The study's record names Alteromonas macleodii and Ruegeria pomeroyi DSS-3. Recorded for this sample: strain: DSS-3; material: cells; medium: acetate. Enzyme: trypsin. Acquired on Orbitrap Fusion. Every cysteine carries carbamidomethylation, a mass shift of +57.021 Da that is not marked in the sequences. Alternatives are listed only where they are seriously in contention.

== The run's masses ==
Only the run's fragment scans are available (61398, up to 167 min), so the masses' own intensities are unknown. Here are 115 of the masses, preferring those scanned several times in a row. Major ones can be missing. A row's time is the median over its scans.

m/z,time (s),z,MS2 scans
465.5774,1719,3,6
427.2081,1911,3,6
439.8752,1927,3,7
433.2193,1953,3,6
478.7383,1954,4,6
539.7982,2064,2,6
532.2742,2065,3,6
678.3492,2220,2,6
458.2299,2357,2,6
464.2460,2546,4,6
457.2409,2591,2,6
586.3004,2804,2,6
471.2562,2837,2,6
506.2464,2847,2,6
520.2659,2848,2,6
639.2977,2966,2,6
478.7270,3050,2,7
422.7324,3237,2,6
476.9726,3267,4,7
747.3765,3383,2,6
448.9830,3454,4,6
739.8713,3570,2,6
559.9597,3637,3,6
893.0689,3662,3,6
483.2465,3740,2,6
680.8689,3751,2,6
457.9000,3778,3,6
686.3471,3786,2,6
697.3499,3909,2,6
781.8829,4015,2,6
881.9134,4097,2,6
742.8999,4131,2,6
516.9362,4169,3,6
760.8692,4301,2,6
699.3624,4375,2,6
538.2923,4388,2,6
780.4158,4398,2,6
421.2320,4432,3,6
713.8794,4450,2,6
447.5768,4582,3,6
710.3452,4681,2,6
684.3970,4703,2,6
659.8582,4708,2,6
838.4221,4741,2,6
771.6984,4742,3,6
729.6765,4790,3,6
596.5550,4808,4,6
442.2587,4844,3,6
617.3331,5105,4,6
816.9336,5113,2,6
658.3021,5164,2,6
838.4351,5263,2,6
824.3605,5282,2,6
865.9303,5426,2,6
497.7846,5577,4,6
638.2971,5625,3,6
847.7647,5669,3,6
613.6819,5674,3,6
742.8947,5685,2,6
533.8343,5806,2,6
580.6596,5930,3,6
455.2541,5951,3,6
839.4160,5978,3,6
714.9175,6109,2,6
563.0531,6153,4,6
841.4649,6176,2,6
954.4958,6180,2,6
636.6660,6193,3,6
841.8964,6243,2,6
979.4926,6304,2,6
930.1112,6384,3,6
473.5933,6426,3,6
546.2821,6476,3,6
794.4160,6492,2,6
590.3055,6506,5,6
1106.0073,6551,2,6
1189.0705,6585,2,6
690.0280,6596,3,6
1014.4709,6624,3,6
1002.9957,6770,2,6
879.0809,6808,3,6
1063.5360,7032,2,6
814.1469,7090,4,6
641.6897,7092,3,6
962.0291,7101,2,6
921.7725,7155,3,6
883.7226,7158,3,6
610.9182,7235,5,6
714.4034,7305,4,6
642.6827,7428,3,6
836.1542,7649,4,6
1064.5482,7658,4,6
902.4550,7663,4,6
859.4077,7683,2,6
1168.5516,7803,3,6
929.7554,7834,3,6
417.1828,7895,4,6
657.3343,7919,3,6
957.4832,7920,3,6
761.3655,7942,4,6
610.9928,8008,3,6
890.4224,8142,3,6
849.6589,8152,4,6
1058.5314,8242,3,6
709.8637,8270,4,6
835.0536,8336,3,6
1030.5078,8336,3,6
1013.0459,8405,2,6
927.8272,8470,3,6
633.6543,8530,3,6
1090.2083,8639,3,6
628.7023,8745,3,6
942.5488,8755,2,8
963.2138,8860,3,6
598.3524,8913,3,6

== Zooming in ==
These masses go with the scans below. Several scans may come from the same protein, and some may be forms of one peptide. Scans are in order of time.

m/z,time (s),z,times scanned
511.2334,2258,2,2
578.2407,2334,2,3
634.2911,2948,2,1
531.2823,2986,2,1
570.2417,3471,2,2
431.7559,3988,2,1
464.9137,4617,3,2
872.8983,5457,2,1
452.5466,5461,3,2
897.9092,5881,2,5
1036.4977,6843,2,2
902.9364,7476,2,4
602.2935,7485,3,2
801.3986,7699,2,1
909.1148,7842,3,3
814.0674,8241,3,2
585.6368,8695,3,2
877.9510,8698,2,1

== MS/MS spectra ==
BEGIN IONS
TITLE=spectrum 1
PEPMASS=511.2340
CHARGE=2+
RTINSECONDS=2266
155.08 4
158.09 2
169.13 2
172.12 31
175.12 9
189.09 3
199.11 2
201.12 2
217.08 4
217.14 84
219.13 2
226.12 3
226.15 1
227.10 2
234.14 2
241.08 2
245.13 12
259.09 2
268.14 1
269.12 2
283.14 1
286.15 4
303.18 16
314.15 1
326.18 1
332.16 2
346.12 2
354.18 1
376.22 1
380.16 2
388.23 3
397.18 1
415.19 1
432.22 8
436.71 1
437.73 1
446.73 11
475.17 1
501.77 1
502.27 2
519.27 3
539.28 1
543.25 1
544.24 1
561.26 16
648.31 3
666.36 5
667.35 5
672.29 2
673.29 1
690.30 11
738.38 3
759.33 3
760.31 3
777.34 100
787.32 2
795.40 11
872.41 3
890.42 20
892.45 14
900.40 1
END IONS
Best match: MLSEEEQR (99%)
Assigned peaks: 158.09 [y_1-NH3], 175.12 [y_1], 189.09 [SE-CO internal], 201.12 [LS internal], 217.08 [SE internal], 217.14 [a_2], 241.08 [EE-H2O internal], 245.13 [b_2], 259.09 [EE internal], 286.15 [y_2-NH3], 303.18 [y_2], 314.15 [b_3-H2O], 332.16 [b_3], 346.12 [SEE internal], 415.19 [y_3-NH3], 432.22 [y_3], 436.71 [y_7-H2O^2+], 475.17 [SEEE internal], 543.25 [y_4-H2O], 561.26 [y_4], 672.29 [y_5-H2O], 690.30 [y_5], 759.33 [y_6-H2O], 760.31 [y_6-NH3], 777.34 [y_6], 872.41 [y_7-H2O], 890.42 [y_7]

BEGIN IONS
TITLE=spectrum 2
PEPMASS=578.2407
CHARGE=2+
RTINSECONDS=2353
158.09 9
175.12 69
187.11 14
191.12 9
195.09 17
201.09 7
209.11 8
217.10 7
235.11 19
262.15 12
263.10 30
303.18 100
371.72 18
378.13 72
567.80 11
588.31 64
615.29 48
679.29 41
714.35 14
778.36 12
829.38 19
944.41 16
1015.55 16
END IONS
Best match: FDDVM[+15.9949]NDQR (99%)
Assigned peaks: 158.09 [y_1-NH3], 175.12 [y_1], 235.11 [a_2], 263.10 [b_2], 303.18 [y_2], 378.13 [b_3], 615.29 [y_5-CH4SO], 679.29 [y_5], 714.35 [y_6-CH4SO], 778.36 [y_6], 829.38 [y_7-CH4SO], 944.41 [y_8-CH4SO]

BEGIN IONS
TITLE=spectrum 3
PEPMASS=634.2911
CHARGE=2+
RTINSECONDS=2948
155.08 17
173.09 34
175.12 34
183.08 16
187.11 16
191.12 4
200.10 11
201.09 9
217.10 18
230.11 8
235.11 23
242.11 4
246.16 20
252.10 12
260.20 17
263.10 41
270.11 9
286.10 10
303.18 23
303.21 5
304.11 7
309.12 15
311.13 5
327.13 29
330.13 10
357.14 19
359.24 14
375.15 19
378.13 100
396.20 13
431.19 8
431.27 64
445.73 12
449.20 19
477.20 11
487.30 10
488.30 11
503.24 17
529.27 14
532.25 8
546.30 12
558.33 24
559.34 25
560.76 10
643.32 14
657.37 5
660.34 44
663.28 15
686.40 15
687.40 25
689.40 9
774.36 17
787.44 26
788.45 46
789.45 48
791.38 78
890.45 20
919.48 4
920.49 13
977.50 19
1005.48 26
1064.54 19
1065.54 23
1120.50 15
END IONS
Relative to scan 2, this peptide measures about 112.10 Da heavier. Recurring here: scan 2's b_2 and b_3. Moved by the same mass: that scan's y_5 to 791.38 (y_6 here), y_6 to 890.45 (y_7 here).
Best match: FDDVMNDQRK (99%)
Assigned peaks: 235.11 [a_2], 263.10 [b_2], 303.21 [y_2], 330.13 [DDV internal], 378.13 [b_3], 396.20 [y_6^2+], 431.27 [y_3], 445.73 [y_7^2+], 449.20 [a_4], 477.20 [b_4], 503.24 [y_8^2+], 529.27 [y_4-NH3], 546.30 [y_4], 560.76 [y_9^2+], 643.32 [y_5-NH3], 660.34 [y_5], 774.36 [y_6-NH3], 791.38 [y_6], 890.45 [y_7], 1005.48 [y_8], 1120.50 [y_9]

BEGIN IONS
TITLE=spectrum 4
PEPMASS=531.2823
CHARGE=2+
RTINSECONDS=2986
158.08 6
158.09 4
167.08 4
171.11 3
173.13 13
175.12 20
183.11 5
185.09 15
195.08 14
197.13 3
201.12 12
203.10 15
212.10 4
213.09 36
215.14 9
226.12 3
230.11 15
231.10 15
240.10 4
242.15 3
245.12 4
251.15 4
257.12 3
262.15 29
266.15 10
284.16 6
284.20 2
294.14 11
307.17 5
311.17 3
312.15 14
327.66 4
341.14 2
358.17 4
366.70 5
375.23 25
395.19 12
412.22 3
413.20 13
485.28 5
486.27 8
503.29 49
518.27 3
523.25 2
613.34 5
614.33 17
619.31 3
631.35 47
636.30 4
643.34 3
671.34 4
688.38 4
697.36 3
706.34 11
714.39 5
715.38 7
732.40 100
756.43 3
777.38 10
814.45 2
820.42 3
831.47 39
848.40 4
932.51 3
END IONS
Best match: ETVTQQLSR (99%)
Assigned peaks: 158.09 [y_1-NH3], 173.13 [TV-CO internal], 175.12 [y_1], 183.11 [TV-H2O internal], 201.12 [TV internal], 203.10 [a_2], 212.10 [TQ-H2O internal], 213.09 [b_2-H2O], 230.11 [TQ internal], 231.10 [b_2], 242.15 [QL internal], 245.12 [y_2-NH3], 257.12 [QQ internal], 262.15 [y_2], 307.17 [y_5-H2O^2+], 312.15 [b_3-H2O], 358.17 [TQQ internal], 366.70 [y_6^2+], 375.23 [y_3], 413.20 [b_4-H2O], 485.28 [y_4-H2O], 486.27 [y_4-NH3], 503.29 [y_4], 613.34 [y_5-H2O], 614.33 [y_5-NH3], 631.35 [y_5], 714.39 [y_6-H2O], 715.38 [y_6-NH3], 732.40 [y_6], 814.45 [y_7-NH3], 831.47 [y_7], 932.51 [y_8]

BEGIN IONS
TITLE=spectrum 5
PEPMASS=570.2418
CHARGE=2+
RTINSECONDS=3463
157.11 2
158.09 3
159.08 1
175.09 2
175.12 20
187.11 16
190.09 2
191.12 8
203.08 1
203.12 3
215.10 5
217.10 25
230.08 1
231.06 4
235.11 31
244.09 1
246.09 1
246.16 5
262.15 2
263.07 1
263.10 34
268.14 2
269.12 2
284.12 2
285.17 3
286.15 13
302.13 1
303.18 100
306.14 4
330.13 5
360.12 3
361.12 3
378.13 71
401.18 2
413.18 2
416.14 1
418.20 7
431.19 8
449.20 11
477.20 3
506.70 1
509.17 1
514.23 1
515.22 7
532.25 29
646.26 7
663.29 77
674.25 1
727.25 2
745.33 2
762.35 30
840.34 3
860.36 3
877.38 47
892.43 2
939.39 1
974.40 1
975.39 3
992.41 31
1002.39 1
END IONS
Relative to scan 2, the neutral mass is about 16.00 Da lighter. Recurring here: scan 2's b_2, b_3, y_1 and y_2. Shifted by that mass: that scan's y_5 to 663.29, y_6 to 762.35.
Best match: FDDVMNDQR (99%)
Assigned peaks: 157.11 [y_1-H2O], 158.09 [y_1-NH3], 175.12 [y_1], 187.11 [DV-CO internal], 215.10 [DV internal], 230.08 [ND internal], 231.06 [DD internal], 235.11 [a_2], 244.09 [DQ internal], 246.09 [MN internal], 263.10 [b_2], 285.17 [y_2-H2O], 286.15 [y_2-NH3], 303.18 [y_2], 330.13 [DDV internal], 360.12 [b_3-H2O], 361.12 [MND internal], 378.13 [b_3], 401.18 [y_3-NH3], 418.20 [y_3], 449.20 [a_4], 477.20 [b_4], 514.23 [y_4-H2O], 515.22 [y_4-NH3], 532.25 [y_4], 646.26 [y_5-NH3], 663.29 [y_5], 745.33 [y_6-NH3], 762.35 [y_6], 860.36 [y_7-NH3], 877.38 [y_7], 974.40 [y_8-H2O], 975.39 [y_8-NH3], 992.41 [y_8]

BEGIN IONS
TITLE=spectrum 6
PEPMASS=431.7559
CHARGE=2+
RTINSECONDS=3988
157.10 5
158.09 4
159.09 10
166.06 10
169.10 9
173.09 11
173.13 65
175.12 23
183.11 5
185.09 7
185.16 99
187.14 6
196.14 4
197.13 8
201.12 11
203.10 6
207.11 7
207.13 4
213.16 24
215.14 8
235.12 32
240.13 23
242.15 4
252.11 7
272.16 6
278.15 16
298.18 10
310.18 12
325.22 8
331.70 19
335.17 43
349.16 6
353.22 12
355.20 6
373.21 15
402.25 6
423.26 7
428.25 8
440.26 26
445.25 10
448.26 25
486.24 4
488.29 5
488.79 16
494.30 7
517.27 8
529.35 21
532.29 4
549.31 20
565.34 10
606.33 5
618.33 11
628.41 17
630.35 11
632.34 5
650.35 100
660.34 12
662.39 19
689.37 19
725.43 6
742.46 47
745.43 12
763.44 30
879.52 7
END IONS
Best match: VLTTLGMK (99%)
Assigned peaks: 185.16 [a_2], 213.16 [b_2], 272.16 [TLG internal], 278.15 [y_2], 335.17 [y_3], 373.21 [TTLG internal], 448.26 [y_4], 549.31 [y_5], 632.34 [y_6-H2O], 650.35 [y_6], 745.43 [y_7-H2O], 763.44 [y_7]

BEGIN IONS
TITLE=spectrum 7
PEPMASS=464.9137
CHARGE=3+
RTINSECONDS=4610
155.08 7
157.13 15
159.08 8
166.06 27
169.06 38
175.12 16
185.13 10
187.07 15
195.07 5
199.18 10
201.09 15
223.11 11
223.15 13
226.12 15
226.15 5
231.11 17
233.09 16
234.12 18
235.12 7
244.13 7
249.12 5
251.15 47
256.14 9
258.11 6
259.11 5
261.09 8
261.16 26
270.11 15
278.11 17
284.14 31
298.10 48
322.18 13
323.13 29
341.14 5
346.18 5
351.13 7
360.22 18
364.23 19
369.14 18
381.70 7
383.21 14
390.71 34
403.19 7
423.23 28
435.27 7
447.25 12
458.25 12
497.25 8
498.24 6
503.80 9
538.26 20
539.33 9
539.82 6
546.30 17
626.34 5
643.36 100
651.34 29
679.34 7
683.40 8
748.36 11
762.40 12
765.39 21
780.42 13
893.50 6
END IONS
Best match: EGEAIIHPWVNK (99%)
Assigned peaks: 159.08 [a_2], 169.06 [b_2-H2O], 187.07 [b_2], 244.13 [y_2-NH3], 258.11 [GEA internal], 261.16 [y_2], 298.10 [b_3-H2O], 322.18 [y_5^2+], 360.22 [y_3], 364.23 [IIH internal], 369.14 [b_4-H2O], 383.21 [PWV internal], 390.71 [y_6^2+], 435.27 [AIIH internal], 447.25 [y_7^2+], 497.25 [PWVN internal], 503.80 [y_8^2+], 546.30 [y_4], 643.36 [y_5], 780.42 [y_6], 893.50 [y_7]

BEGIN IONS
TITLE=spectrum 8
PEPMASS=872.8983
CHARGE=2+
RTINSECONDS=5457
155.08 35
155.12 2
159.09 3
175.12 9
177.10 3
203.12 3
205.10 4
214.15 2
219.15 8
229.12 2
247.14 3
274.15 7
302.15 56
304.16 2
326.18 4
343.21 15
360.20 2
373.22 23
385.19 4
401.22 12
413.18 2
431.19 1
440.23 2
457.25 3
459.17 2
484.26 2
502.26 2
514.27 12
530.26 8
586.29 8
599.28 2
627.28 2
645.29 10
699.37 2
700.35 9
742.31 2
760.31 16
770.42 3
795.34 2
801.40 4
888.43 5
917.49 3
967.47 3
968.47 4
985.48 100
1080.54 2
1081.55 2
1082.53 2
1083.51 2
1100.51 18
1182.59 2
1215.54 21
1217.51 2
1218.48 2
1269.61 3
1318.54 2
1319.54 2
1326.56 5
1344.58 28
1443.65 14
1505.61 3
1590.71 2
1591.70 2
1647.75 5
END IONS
Best match: PGFVEDDPSTWGNPAR (99%)
Assigned peaks: 155.08 [b_2], 159.09 [Imm-W], 175.12 [y_1], 177.10 [GF-CO internal], 205.10 [GF internal], 219.15 [FV-CO internal], 229.12 [VE internal], 247.14 [FV internal], 274.15 [a_3], 302.15 [b_3], 304.16 [GFV internal], 326.18 [y_3-NH3], 343.21 [y_3], 373.22 [a_4], 401.22 [b_4], 440.23 [y_4-NH3], 457.25 [y_4], 459.17 [VEDD internal], 502.26 [a_5], 514.27 [y_5], 530.26 [b_5], 627.28 [b_6-H2O], 645.29 [b_6], 700.35 [y_6], 742.31 [b_7-H2O], 760.31 [b_7], 801.40 [y_7], 888.43 [y_8], 967.47 [y_9-H2O], 968.47 [y_9-NH3], 985.48 [y_9], 1100.51 [y_10], 1215.54 [y_11], 1326.56 [y_12-H2O], 1344.58 [y_12], 1443.65 [y_13], 1590.71 [y_14], 1647.75 [y_15]

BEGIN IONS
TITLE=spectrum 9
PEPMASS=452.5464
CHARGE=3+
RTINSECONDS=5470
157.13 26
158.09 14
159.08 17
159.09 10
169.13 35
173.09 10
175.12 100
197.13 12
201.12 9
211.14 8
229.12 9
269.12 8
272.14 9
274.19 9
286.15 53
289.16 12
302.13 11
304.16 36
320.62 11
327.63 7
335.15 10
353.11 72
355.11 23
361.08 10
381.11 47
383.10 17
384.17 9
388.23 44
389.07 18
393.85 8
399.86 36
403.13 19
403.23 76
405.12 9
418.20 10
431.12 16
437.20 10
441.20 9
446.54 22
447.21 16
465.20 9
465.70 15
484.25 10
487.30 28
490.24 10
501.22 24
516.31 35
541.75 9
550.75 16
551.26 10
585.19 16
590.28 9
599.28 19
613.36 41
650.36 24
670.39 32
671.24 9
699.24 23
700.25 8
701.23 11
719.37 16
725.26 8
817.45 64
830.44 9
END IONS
Best match: no confident match

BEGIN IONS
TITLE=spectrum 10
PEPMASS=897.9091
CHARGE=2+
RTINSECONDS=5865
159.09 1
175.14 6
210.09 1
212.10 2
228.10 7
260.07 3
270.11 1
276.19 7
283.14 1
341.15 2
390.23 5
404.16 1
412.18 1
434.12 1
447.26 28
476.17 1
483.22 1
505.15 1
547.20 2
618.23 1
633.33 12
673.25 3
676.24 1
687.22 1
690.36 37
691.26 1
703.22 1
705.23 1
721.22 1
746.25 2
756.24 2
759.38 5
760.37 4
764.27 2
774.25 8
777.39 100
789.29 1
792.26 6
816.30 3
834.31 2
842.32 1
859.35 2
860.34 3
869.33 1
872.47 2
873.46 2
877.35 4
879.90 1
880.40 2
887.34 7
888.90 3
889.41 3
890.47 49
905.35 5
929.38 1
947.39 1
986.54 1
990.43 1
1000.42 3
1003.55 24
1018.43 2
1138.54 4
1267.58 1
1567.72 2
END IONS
Best match: EIMATEDLSDVVADMR (60%) / anything else (40%)
Assigned peaks: 404.16 [y_3-NH3], 690.36 [y_6], 888.90 [prec-H2O^2+], 889.41 [prec-NH3^2+], 990.43 [b_9]

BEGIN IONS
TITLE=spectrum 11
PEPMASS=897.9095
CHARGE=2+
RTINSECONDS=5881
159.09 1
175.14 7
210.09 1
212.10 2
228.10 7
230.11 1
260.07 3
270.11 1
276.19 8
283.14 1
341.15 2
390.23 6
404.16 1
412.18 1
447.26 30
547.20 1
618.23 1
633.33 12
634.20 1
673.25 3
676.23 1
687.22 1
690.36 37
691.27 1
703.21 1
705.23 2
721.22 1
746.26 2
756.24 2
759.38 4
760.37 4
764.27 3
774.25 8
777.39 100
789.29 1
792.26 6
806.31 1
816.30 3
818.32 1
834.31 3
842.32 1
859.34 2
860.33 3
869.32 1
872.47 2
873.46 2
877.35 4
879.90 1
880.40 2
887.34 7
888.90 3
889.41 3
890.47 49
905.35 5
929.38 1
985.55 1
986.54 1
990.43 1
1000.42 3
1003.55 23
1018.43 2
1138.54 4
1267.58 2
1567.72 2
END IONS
Best match: EIMATEDLSDVVADMR (60%) / anything else (40%)
Assigned peaks: 404.16 [y_3-NH3], 690.36 [y_6], 888.90 [prec-H2O^2+], 889.41 [prec-NH3^2+], 990.43 [b_9]

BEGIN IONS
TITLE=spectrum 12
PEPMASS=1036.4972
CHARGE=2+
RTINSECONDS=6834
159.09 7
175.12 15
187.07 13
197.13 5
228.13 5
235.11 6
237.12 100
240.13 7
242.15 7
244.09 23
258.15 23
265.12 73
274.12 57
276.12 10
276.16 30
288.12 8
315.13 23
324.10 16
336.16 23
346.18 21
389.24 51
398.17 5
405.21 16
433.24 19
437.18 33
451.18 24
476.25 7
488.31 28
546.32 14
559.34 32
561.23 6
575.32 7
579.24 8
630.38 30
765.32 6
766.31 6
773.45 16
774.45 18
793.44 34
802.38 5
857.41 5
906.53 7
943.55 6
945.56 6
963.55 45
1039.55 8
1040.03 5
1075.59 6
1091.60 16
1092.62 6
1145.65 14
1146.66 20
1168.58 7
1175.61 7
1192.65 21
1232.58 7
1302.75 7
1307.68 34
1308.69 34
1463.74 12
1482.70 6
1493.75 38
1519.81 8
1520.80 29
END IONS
Best match: TYADQWDTQGLYAAVIEK (99%)
Assigned peaks: 159.09 [Imm-W], 187.07 [AD internal], 235.11 [YA internal], 237.12 [a_2], 242.15 [AAV internal], 244.09 [DQ internal], 258.15 [y_2-H2O], 265.12 [b_2], 276.16 [y_2], 315.13 [ADQ internal], 336.16 [b_3], 389.24 [y_3], 405.21 [GLYA internal], 451.18 [b_4], 488.31 [y_4], 559.34 [y_5], 561.23 [b_5-H2O], 579.24 [b_5], 630.38 [y_6], 765.32 [b_6], 793.44 [y_7], 906.53 [y_8], 963.55 [y_9], 1091.60 [y_10], 1192.65 [y_11], 1307.68 [y_12], 1308.69 [y_12 13C], 1493.75 [y_13]

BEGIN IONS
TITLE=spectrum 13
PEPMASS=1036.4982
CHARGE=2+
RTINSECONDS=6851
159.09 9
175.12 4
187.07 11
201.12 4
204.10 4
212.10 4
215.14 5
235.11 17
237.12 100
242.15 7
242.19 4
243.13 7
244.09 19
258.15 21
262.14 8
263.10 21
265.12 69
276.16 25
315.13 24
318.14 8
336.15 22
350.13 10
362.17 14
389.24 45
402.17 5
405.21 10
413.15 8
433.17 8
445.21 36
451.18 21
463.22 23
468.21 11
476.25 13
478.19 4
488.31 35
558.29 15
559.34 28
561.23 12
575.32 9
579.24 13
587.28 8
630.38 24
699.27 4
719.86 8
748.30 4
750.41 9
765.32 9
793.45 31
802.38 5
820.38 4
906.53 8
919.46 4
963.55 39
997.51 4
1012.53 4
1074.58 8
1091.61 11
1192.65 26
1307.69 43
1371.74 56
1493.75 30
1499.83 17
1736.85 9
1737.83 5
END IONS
The same precursor as scan 12 and at about the same time. Shared peaks include scan 12's y_6, y_7, y_8, y_9, y_10, y_11, y_12 and y_13.
Best match: TYADQWDTQGLYAAVIEK (99%)
Assigned peaks: 159.09 [Imm-W], 187.07 [AD internal], 215.14 [IE-CO internal], 235.11 [YA internal], 237.12 [a_2], 242.15 [AAV internal], 243.13 [IE internal], 244.09 [DQ internal], 258.15 [y_2-H2O], 265.12 [b_2], 276.16 [y_2], 315.13 [ADQ internal], 318.14 [b_3-H2O], 336.15 [b_3], 350.13 [YAD internal], 389.24 [y_3], 405.21 [GLYA internal], 433.17 [b_4-H2O], 451.18 [b_4], 478.19 [YADQ internal], 488.31 [y_4], 559.34 [y_5], 561.23 [b_5-H2O], 579.24 [b_5], 630.38 [y_6], 765.32 [b_6], 793.45 [y_7], 906.53 [y_8], 963.55 [y_9], 1074.58 [y_10-NH3], 1091.61 [y_10], 1192.65 [y_11], 1307.69 [y_12], 1493.75 [y_13], 1736.85 [y_15]

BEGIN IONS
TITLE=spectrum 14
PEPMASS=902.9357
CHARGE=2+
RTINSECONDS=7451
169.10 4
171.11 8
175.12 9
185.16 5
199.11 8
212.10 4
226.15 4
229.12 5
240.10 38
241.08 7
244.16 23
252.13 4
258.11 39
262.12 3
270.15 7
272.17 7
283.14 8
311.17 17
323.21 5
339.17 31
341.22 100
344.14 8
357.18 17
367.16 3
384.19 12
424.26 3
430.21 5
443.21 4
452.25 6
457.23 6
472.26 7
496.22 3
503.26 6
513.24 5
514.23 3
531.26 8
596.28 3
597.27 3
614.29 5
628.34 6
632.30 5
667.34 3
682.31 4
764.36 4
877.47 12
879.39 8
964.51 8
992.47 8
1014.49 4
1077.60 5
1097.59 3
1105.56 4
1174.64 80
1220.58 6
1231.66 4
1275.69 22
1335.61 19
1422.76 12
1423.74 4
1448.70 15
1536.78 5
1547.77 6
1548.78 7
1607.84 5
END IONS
Best match: EQVIDDLIDEYMPPK (99%)
Assigned peaks: 226.15 [y_2-H2O], 229.12 [ID internal], 240.10 [b_2-H2O], 241.08 [b_2-NH3], 244.16 [y_2], 258.11 [b_2], 323.21 [y_3-H2O], 339.17 [b_3-H2O], 341.22 [y_3], 344.14 [IDD internal], 357.18 [b_3], 443.21 [VIDD internal], 452.25 [b_4-H2O], 457.23 [IDDL internal], 472.26 [y_4], 682.31 [b_6-H2O], 764.36 [y_6], 879.39 [y_7], 992.47 [y_8], 1105.56 [y_9], 1220.58 [y_10], 1335.61 [y_11], 1448.70 [y_12], 1547.77 [y_13], 1548.78 [y_13 13C]
Further peaks fit a co-eluting peptide: TPANFTPLSPLSYIER/2 at m/z 903.47, with 175.12 [y_1], 199.11 [b_2], 270.15 [b_3], 384.19 [b_4], 531.26 [b_5], 632.30 [b_6], 667.34 [y_5], 877.47 [y_7], 964.51 [y_8], 1174.64 [y_10], 1275.69 [y_11], 1422.76 [y_12], 1607.84 [y_14]

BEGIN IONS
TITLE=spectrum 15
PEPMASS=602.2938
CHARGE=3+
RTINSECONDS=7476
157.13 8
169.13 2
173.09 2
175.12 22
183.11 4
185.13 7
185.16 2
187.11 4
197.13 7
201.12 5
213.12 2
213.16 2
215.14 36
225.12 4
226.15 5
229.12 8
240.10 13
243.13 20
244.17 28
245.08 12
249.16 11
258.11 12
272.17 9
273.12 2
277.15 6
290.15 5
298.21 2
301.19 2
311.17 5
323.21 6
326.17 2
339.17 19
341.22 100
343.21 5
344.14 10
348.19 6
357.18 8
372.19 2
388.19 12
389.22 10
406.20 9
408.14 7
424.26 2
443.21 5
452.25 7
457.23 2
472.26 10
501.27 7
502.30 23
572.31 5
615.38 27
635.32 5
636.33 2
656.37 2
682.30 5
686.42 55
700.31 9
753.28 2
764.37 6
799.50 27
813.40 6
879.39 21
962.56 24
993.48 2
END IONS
The same neutral mass as scan 14, at another charge and at about the same time. Recurring here: scan 14's b_2, b_3, y_2, y_3, y_4, y_6 and y_7.
Best match: EQVIDDLIDEYMPPK (99%)
Assigned peaks: 226.15 [y_2-H2O], 240.10 [b_2-H2O], 244.17 [y_2], 258.11 [b_2], 323.21 [y_3-H2O], 339.17 [b_3-H2O], 341.22 [y_3], 344.14 [IDD internal], 357.18 [b_3], 408.14 [DEY internal], 443.21 [VIDD internal], 452.25 [b_4-H2O], 472.26 [y_4], 635.32 [y_5], 682.30 [b_6-H2O], 700.31 [b_6], 764.37 [y_6], 813.40 [b_7], 879.39 [y_7]
Further peaks fit a co-eluting peptide: ELYLALLVDR/2 at m/z 602.85, with 175.12 [y_1], 243.13 [b_2], 290.15 [y_2], 389.22 [y_3], 406.20 [b_3], 502.30 [y_4], 615.38 [y_5], 686.42 [y_6], 799.50 [y_7], 962.56 [y_8]

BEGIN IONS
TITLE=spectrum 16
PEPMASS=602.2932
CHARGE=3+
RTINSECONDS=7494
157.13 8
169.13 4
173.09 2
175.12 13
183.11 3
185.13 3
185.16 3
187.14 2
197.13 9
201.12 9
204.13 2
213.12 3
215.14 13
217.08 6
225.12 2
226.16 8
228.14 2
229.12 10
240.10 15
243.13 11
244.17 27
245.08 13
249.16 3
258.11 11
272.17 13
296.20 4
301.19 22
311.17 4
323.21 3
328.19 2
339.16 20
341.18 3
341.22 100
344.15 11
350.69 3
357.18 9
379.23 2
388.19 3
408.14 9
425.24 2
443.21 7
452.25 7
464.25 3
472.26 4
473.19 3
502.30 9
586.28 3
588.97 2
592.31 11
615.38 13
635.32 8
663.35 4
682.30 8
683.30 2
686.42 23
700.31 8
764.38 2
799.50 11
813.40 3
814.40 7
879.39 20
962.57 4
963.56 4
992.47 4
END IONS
The same neutral mass as scan 14, in a different charge state. The peaks in common include scan 14's b_2, b_3, y_2, y_3, y_4, y_7 and y_8.
Best match: EQVIDDLIDEYMPPK (99%)
Assigned peaks: 201.12 [ID-CO internal], 217.08 [DE-CO internal], 226.16 [y_2-H2O], 228.14 [QV internal], 229.12 [ID internal], 240.10 [b_2-H2O], 244.17 [y_2], 245.08 [DE internal], 258.11 [b_2], 323.21 [y_3-H2O], 328.19 [VID internal], 339.16 [b_3-H2O], 341.22 [y_3], 344.15 [IDD internal], 357.18 [b_3], 408.14 [DEY internal], 443.21 [VIDD internal], 452.25 [b_4-H2O], 472.26 [y_4], 635.32 [y_5], 682.30 [b_6-H2O], 683.30 [b_6-NH3], 700.31 [b_6], 813.40 [b_7], 879.39 [y_7], 992.47 [y_8]
Further peaks fit a co-eluting peptide: ELYLALLVDR/2 at m/z 602.85, with 175.12 [y_1], 243.13 [b_2], 502.30 [y_4], 615.38 [y_5], 686.42 [y_6], 799.50 [y_7], 962.57 [y_8]

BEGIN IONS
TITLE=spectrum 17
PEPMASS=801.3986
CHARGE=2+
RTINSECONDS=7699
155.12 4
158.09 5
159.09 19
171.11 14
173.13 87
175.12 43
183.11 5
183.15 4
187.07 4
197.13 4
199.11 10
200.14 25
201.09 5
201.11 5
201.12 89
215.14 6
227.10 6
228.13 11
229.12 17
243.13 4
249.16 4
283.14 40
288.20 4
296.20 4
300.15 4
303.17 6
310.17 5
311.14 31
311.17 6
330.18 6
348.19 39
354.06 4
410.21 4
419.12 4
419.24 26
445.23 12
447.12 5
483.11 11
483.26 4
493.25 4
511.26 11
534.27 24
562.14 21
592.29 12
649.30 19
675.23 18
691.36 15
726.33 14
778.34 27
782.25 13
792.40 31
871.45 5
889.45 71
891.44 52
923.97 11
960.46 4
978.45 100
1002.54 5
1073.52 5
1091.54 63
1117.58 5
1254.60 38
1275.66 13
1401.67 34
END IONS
Best match: TVFYLSLEDDLMR (99%)
Assigned peaks: 158.09 [y_1-NH3], 173.13 [a_2], 175.12 [y_1], 183.11 [b_2-H2O], 201.12 [b_2], 215.14 [LE-CO internal], 229.12 [DL internal], 243.13 [LE internal], 283.14 [FY-CO internal], 311.14 [FY internal], 330.18 [b_3-H2O], 348.19 [b_3], 410.21 [VFY internal], 419.24 [y_3], 483.26 [a_4], 511.26 [b_4], 534.27 [y_4], 649.30 [y_5], 778.34 [y_6], 792.40 [prec-H2O^2+], 978.45 [y_8], 1073.52 [y_9-H2O], 1091.54 [y_9], 1254.60 [y_10], 1401.67 [y_11]

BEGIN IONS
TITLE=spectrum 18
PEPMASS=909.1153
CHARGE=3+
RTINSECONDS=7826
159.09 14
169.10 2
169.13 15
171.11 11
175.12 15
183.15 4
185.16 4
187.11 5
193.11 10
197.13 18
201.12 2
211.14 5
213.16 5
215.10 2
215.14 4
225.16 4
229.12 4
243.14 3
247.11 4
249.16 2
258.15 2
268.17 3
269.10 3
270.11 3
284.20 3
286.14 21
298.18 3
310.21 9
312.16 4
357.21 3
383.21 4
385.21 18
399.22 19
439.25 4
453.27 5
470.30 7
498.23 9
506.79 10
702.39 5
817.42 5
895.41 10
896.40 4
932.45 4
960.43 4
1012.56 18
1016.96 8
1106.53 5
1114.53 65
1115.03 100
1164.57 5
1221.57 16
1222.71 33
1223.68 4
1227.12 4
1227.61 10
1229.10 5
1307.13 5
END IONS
Best match: LGIDVPVIEWAAEEGVDDDEIRER (90%)
Assigned peaks: 159.09 [Imm-W], 171.11 [b_2], 175.12 [y_1], 284.20 [b_3], 286.14 [GID internal], 310.21 [PVI internal], 312.16 [DVP internal], 385.21 [GIDV internal], 399.22 [b_4], 439.25 [PVIE internal], 702.39 [y_5], 817.42 [y_6], 895.41 [y_15^2+], 932.45 [y_7], 1114.53 [y_19^2+], 1115.03 [y_19^2+ 13C], 1221.57 [y_21^2+]

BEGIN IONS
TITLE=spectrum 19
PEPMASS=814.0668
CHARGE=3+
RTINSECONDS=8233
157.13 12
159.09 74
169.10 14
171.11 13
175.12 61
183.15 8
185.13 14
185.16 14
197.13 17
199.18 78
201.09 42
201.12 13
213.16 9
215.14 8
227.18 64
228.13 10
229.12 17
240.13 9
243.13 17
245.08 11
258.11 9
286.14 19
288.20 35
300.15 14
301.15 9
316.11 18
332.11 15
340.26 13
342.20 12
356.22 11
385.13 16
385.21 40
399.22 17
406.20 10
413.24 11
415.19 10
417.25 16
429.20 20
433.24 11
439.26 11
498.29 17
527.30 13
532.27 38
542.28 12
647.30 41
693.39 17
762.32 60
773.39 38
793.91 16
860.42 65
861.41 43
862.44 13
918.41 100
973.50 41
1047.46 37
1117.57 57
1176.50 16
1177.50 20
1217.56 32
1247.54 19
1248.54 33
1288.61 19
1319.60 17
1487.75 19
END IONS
Compared with scan 18, the neutral mass is about 285.15 Da lighter. Recurring here: scan 18's b_2, b_4 and y_1. Moved by the same mass: that scan's y_5 to 417.25 (y_3 here), y_6 to 532.27 (y_4 here), y_7 to 647.30 (y_5 here).
Best match: LGIDVPVIEWAAEEGVDDDEIR (99%)
Assigned peaks: 159.09 [Imm-W], 171.11 [b_2], 175.12 [y_1], 286.14 [GID internal], 288.20 [y_2], 316.11 [EEG internal], 342.20 [VIE internal], 385.21 [GIDV internal], 399.22 [b_4], 417.25 [y_3], 439.26 [PVIE internal], 498.29 [b_5], 532.27 [y_4], 647.30 [y_5], 762.32 [y_6], 918.41 [y_8], 1047.46 [y_9], 1176.50 [y_10], 1177.50 [y_10 13C], 1247.54 [y_11]

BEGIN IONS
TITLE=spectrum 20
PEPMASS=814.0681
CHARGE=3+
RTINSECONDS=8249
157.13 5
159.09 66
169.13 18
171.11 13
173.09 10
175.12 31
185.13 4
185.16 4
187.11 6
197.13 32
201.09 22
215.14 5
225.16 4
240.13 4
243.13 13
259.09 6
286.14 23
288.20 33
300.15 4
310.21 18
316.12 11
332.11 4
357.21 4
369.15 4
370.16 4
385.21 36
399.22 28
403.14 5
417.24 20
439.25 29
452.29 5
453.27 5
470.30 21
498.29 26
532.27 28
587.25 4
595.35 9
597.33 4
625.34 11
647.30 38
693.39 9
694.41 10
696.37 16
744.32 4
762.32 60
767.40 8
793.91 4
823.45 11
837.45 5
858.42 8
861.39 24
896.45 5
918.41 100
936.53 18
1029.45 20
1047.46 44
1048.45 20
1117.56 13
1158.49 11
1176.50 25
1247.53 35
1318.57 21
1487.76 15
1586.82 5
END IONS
Same precursor as scan 19 and at about the same time. The peaks in common include scan 19's y_3, y_4, y_5, y_6, y_8, y_9, y_10 and y_11.
Best match: LGIDVPVIEWAAEEGVDDDEIR (99%)
Assigned peaks: 159.09 [Imm-W], 169.13 [VP-CO internal], 171.11 [b_2], 173.09 [AE-CO internal], 175.12 [y_1], 197.13 [VP internal], 201.09 [AE internal], 215.14 [IE-CO internal], 243.13 [IE internal], 259.09 [EE internal], 286.14 [GID internal], 288.20 [y_2], 310.21 [PVI internal], 385.21 [GIDV internal], 399.22 [b_4], 417.24 [y_3], 439.25 [PVIE internal], 470.30 [a_5], 498.29 [b_5], 532.27 [y_4], 595.35 [b_6], 647.30 [y_5], 694.41 [b_7], 696.37 [PVIEWA internal], 744.32 [y_6-H2O], 762.32 [y_6], 861.39 [y_7], 918.41 [y_8], 936.53 [b_9], 1029.45 [y_9-H2O], 1047.46 [y_9], 1158.49 [y_10-H2O], 1176.50 [y_10], 1247.53 [y_11], 1318.57 [y_12]

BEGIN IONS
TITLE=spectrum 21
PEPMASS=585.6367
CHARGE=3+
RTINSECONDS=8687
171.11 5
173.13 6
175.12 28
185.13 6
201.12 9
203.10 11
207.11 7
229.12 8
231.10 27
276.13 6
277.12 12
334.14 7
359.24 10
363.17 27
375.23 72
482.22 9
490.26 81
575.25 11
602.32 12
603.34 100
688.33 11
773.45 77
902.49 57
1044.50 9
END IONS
Best match: TESFQLFEGLLDSLR (99%)
Assigned peaks: 171.11 [GL internal], 173.13 [SL-CO internal], 175.12 [y_1], 201.12 [SL internal], 203.10 [a_2], 229.12 [LD internal], 231.10 [b_2], 276.13 [FQ internal], 277.12 [FE internal], 334.14 [FEG internal], 363.17 [SFQ internal], 375.23 [y_3], 490.26 [y_4], 575.25 [b_5-H2O], 603.34 [y_5], 688.33 [b_6-H2O], 773.45 [y_7], 902.49 [y_8]

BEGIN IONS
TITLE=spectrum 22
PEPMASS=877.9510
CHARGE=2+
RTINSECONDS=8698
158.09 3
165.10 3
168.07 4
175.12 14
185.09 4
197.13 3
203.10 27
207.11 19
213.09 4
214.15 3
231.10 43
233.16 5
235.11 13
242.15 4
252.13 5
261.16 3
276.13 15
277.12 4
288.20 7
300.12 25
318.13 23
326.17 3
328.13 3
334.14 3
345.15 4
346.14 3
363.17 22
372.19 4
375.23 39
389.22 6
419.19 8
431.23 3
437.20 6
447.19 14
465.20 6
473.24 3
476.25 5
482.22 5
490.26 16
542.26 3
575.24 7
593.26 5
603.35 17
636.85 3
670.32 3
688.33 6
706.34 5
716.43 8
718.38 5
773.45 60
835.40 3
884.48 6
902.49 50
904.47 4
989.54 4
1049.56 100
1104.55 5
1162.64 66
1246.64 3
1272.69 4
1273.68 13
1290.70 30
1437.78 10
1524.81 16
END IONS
The same neutral mass as scan 21, in a different charge state and at about the same time. Shared peaks include scan 21's b_2, y_1, y_3, y_4, y_5, y_7 and y_8.
Best match: TESFQLFEGLLDSLR (99%)
Assigned peaks: 158.09 [y_1-NH3], 175.12 [y_1], 203.10 [a_2], 207.11 [SF-CO internal], 213.09 [b_2-H2O], 214.15 [QL-CO internal], 231.10 [b_2], 233.16 [LF-CO internal], 235.11 [SF internal], 242.15 [QL internal], 261.16 [LF internal], 276.13 [FQ internal], 277.12 [FE internal], 288.20 [y_2], 300.12 [b_3-H2O], 318.13 [b_3], 334.14 [FEG internal], 345.15 [SFQ-H2O internal], 363.17 [SFQ internal], 375.23 [y_3], 389.22 [FQL internal], 437.20 [a_4], 447.19 [b_4-H2O], 465.20 [b_4], 473.24 [y_4-NH3], 476.25 [SFQL internal], 490.26 [y_4], 575.24 [b_5-H2O], 593.26 [b_5], 603.35 [y_5], 636.85 [y_11-H2O^2+], 688.33 [b_6-H2O], 706.34 [b_6], 716.43 [y_6], 773.45 [y_7], 835.40 [b_7-H2O], 884.48 [y_8-H2O], 902.49 [y_8], 1049.56 [y_9], 1162.64 [y_10], 1272.69 [y_11-H2O], 1273.68 [y_11-NH3], 1290.70 [y_11], 1437.78 [y_12], 1524.81 [y_13]

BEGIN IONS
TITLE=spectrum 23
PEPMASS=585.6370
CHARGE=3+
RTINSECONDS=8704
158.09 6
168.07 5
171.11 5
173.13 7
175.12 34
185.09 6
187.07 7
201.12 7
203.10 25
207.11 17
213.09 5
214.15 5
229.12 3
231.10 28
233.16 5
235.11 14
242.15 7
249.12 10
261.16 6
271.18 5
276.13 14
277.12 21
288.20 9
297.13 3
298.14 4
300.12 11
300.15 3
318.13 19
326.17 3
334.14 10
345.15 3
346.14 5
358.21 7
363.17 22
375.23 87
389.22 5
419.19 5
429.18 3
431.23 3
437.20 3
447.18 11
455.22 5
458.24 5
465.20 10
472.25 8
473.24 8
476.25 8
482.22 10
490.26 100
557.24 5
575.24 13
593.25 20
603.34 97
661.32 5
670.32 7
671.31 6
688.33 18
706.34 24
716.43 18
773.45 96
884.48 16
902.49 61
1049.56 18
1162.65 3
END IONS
The same precursor as scan 21 and at about the same time. The peaks in common include scan 21's b_2, y_1, y_3, y_4, y_5, y_7 and y_8.
Best match: TESFQLFEGLLDSLR (99%)
Assigned peaks: 158.09 [y_1-NH3], 171.11 [GL internal], 173.13 [SL-CO internal], 175.12 [y_1], 187.07 [EG internal], 201.12 [SL internal], 203.10 [a_2], 207.11 [SF-CO internal], 213.09 [b_2-H2O], 214.15 [QL-CO internal], 229.12 [LD internal], 231.10 [b_2], 233.16 [LF-CO internal], 235.11 [SF internal], 242.15 [QL internal], 249.12 [FE-CO internal], 261.16 [LF internal], 271.18 [y_2-NH3], 276.13 [FQ internal], 277.12 [FE internal], 288.20 [y_2], 300.12 [b_3-H2O], 300.15 [EGL internal], 318.13 [b_3], 334.14 [FEG internal], 345.15 [SFQ-H2O internal], 358.21 [y_3-NH3], 363.17 [SFQ internal], 375.23 [y_3], 389.22 [FQL internal], 437.20 [a_4], 447.18 [b_4-H2O], 465.20 [b_4], 472.25 [y_4-H2O], 473.24 [y_4-NH3], 476.25 [SFQL internal], 490.26 [y_4], 575.24 [b_5-H2O], 593.25 [b_5], 603.34 [y_5], 688.33 [b_6-H2O], 706.34 [b_6], 716.43 [y_6], 773.45 [y_7], 884.48 [y_8-H2O], 902.49 [y_8], 1049.56 [y_9], 1162.65 [y_10]

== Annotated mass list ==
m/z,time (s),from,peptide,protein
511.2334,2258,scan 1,MLSEEEQR,secA1
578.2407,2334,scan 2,FDDVM[+15.9949]NDQR,secA1
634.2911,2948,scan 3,FDDVMNDQRK,secA1
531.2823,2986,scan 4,ETVTQQLSR,secA1
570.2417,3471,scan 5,FDDVMNDQR,secA1
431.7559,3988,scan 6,VLTTLGMK,secA1
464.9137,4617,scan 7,EGEAIIHPWVNK,secA1
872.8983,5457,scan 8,PGFVEDDPSTWGNPAR,secA1
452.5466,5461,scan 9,no label,-
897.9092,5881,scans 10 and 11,EIMATEDLSDVVADMR (uncertain),"secA1, if the peptide is right"
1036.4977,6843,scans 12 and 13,TYADQWDTQGLYAAVIEK,secA1
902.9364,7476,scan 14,EQVIDDLIDEYMPPK,secA1
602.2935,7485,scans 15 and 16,EQVIDDLIDEYMPPK,secA1
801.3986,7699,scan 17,TVFYLSLEDDLMR,secA1
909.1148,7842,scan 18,LGIDVPVIEWAAEEGVDDDEIRER,secA1
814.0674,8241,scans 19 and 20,LGIDVPVIEWAAEEGVDDDEIR,secA1
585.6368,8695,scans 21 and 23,TESFQLFEGLLDSLR,secA1
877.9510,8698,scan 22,TESFQLFEGLLDSLR,secA1

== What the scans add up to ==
- Scans 1, 2, 3, 4, 5, 6, 7, 8, 12, 13, 14, 15, 16, 17, 18, 19, 20, 21, 22 and 23: 13 peptides of Protein translocase subunit SecA 1 (secA1, Q5LWK0). These scans cover residues 579-591, 601-620, 643-652, 676-732, 799-822, 825-832 and 866-881 of its 901 residues. Scans 10 and 11 may belong here too.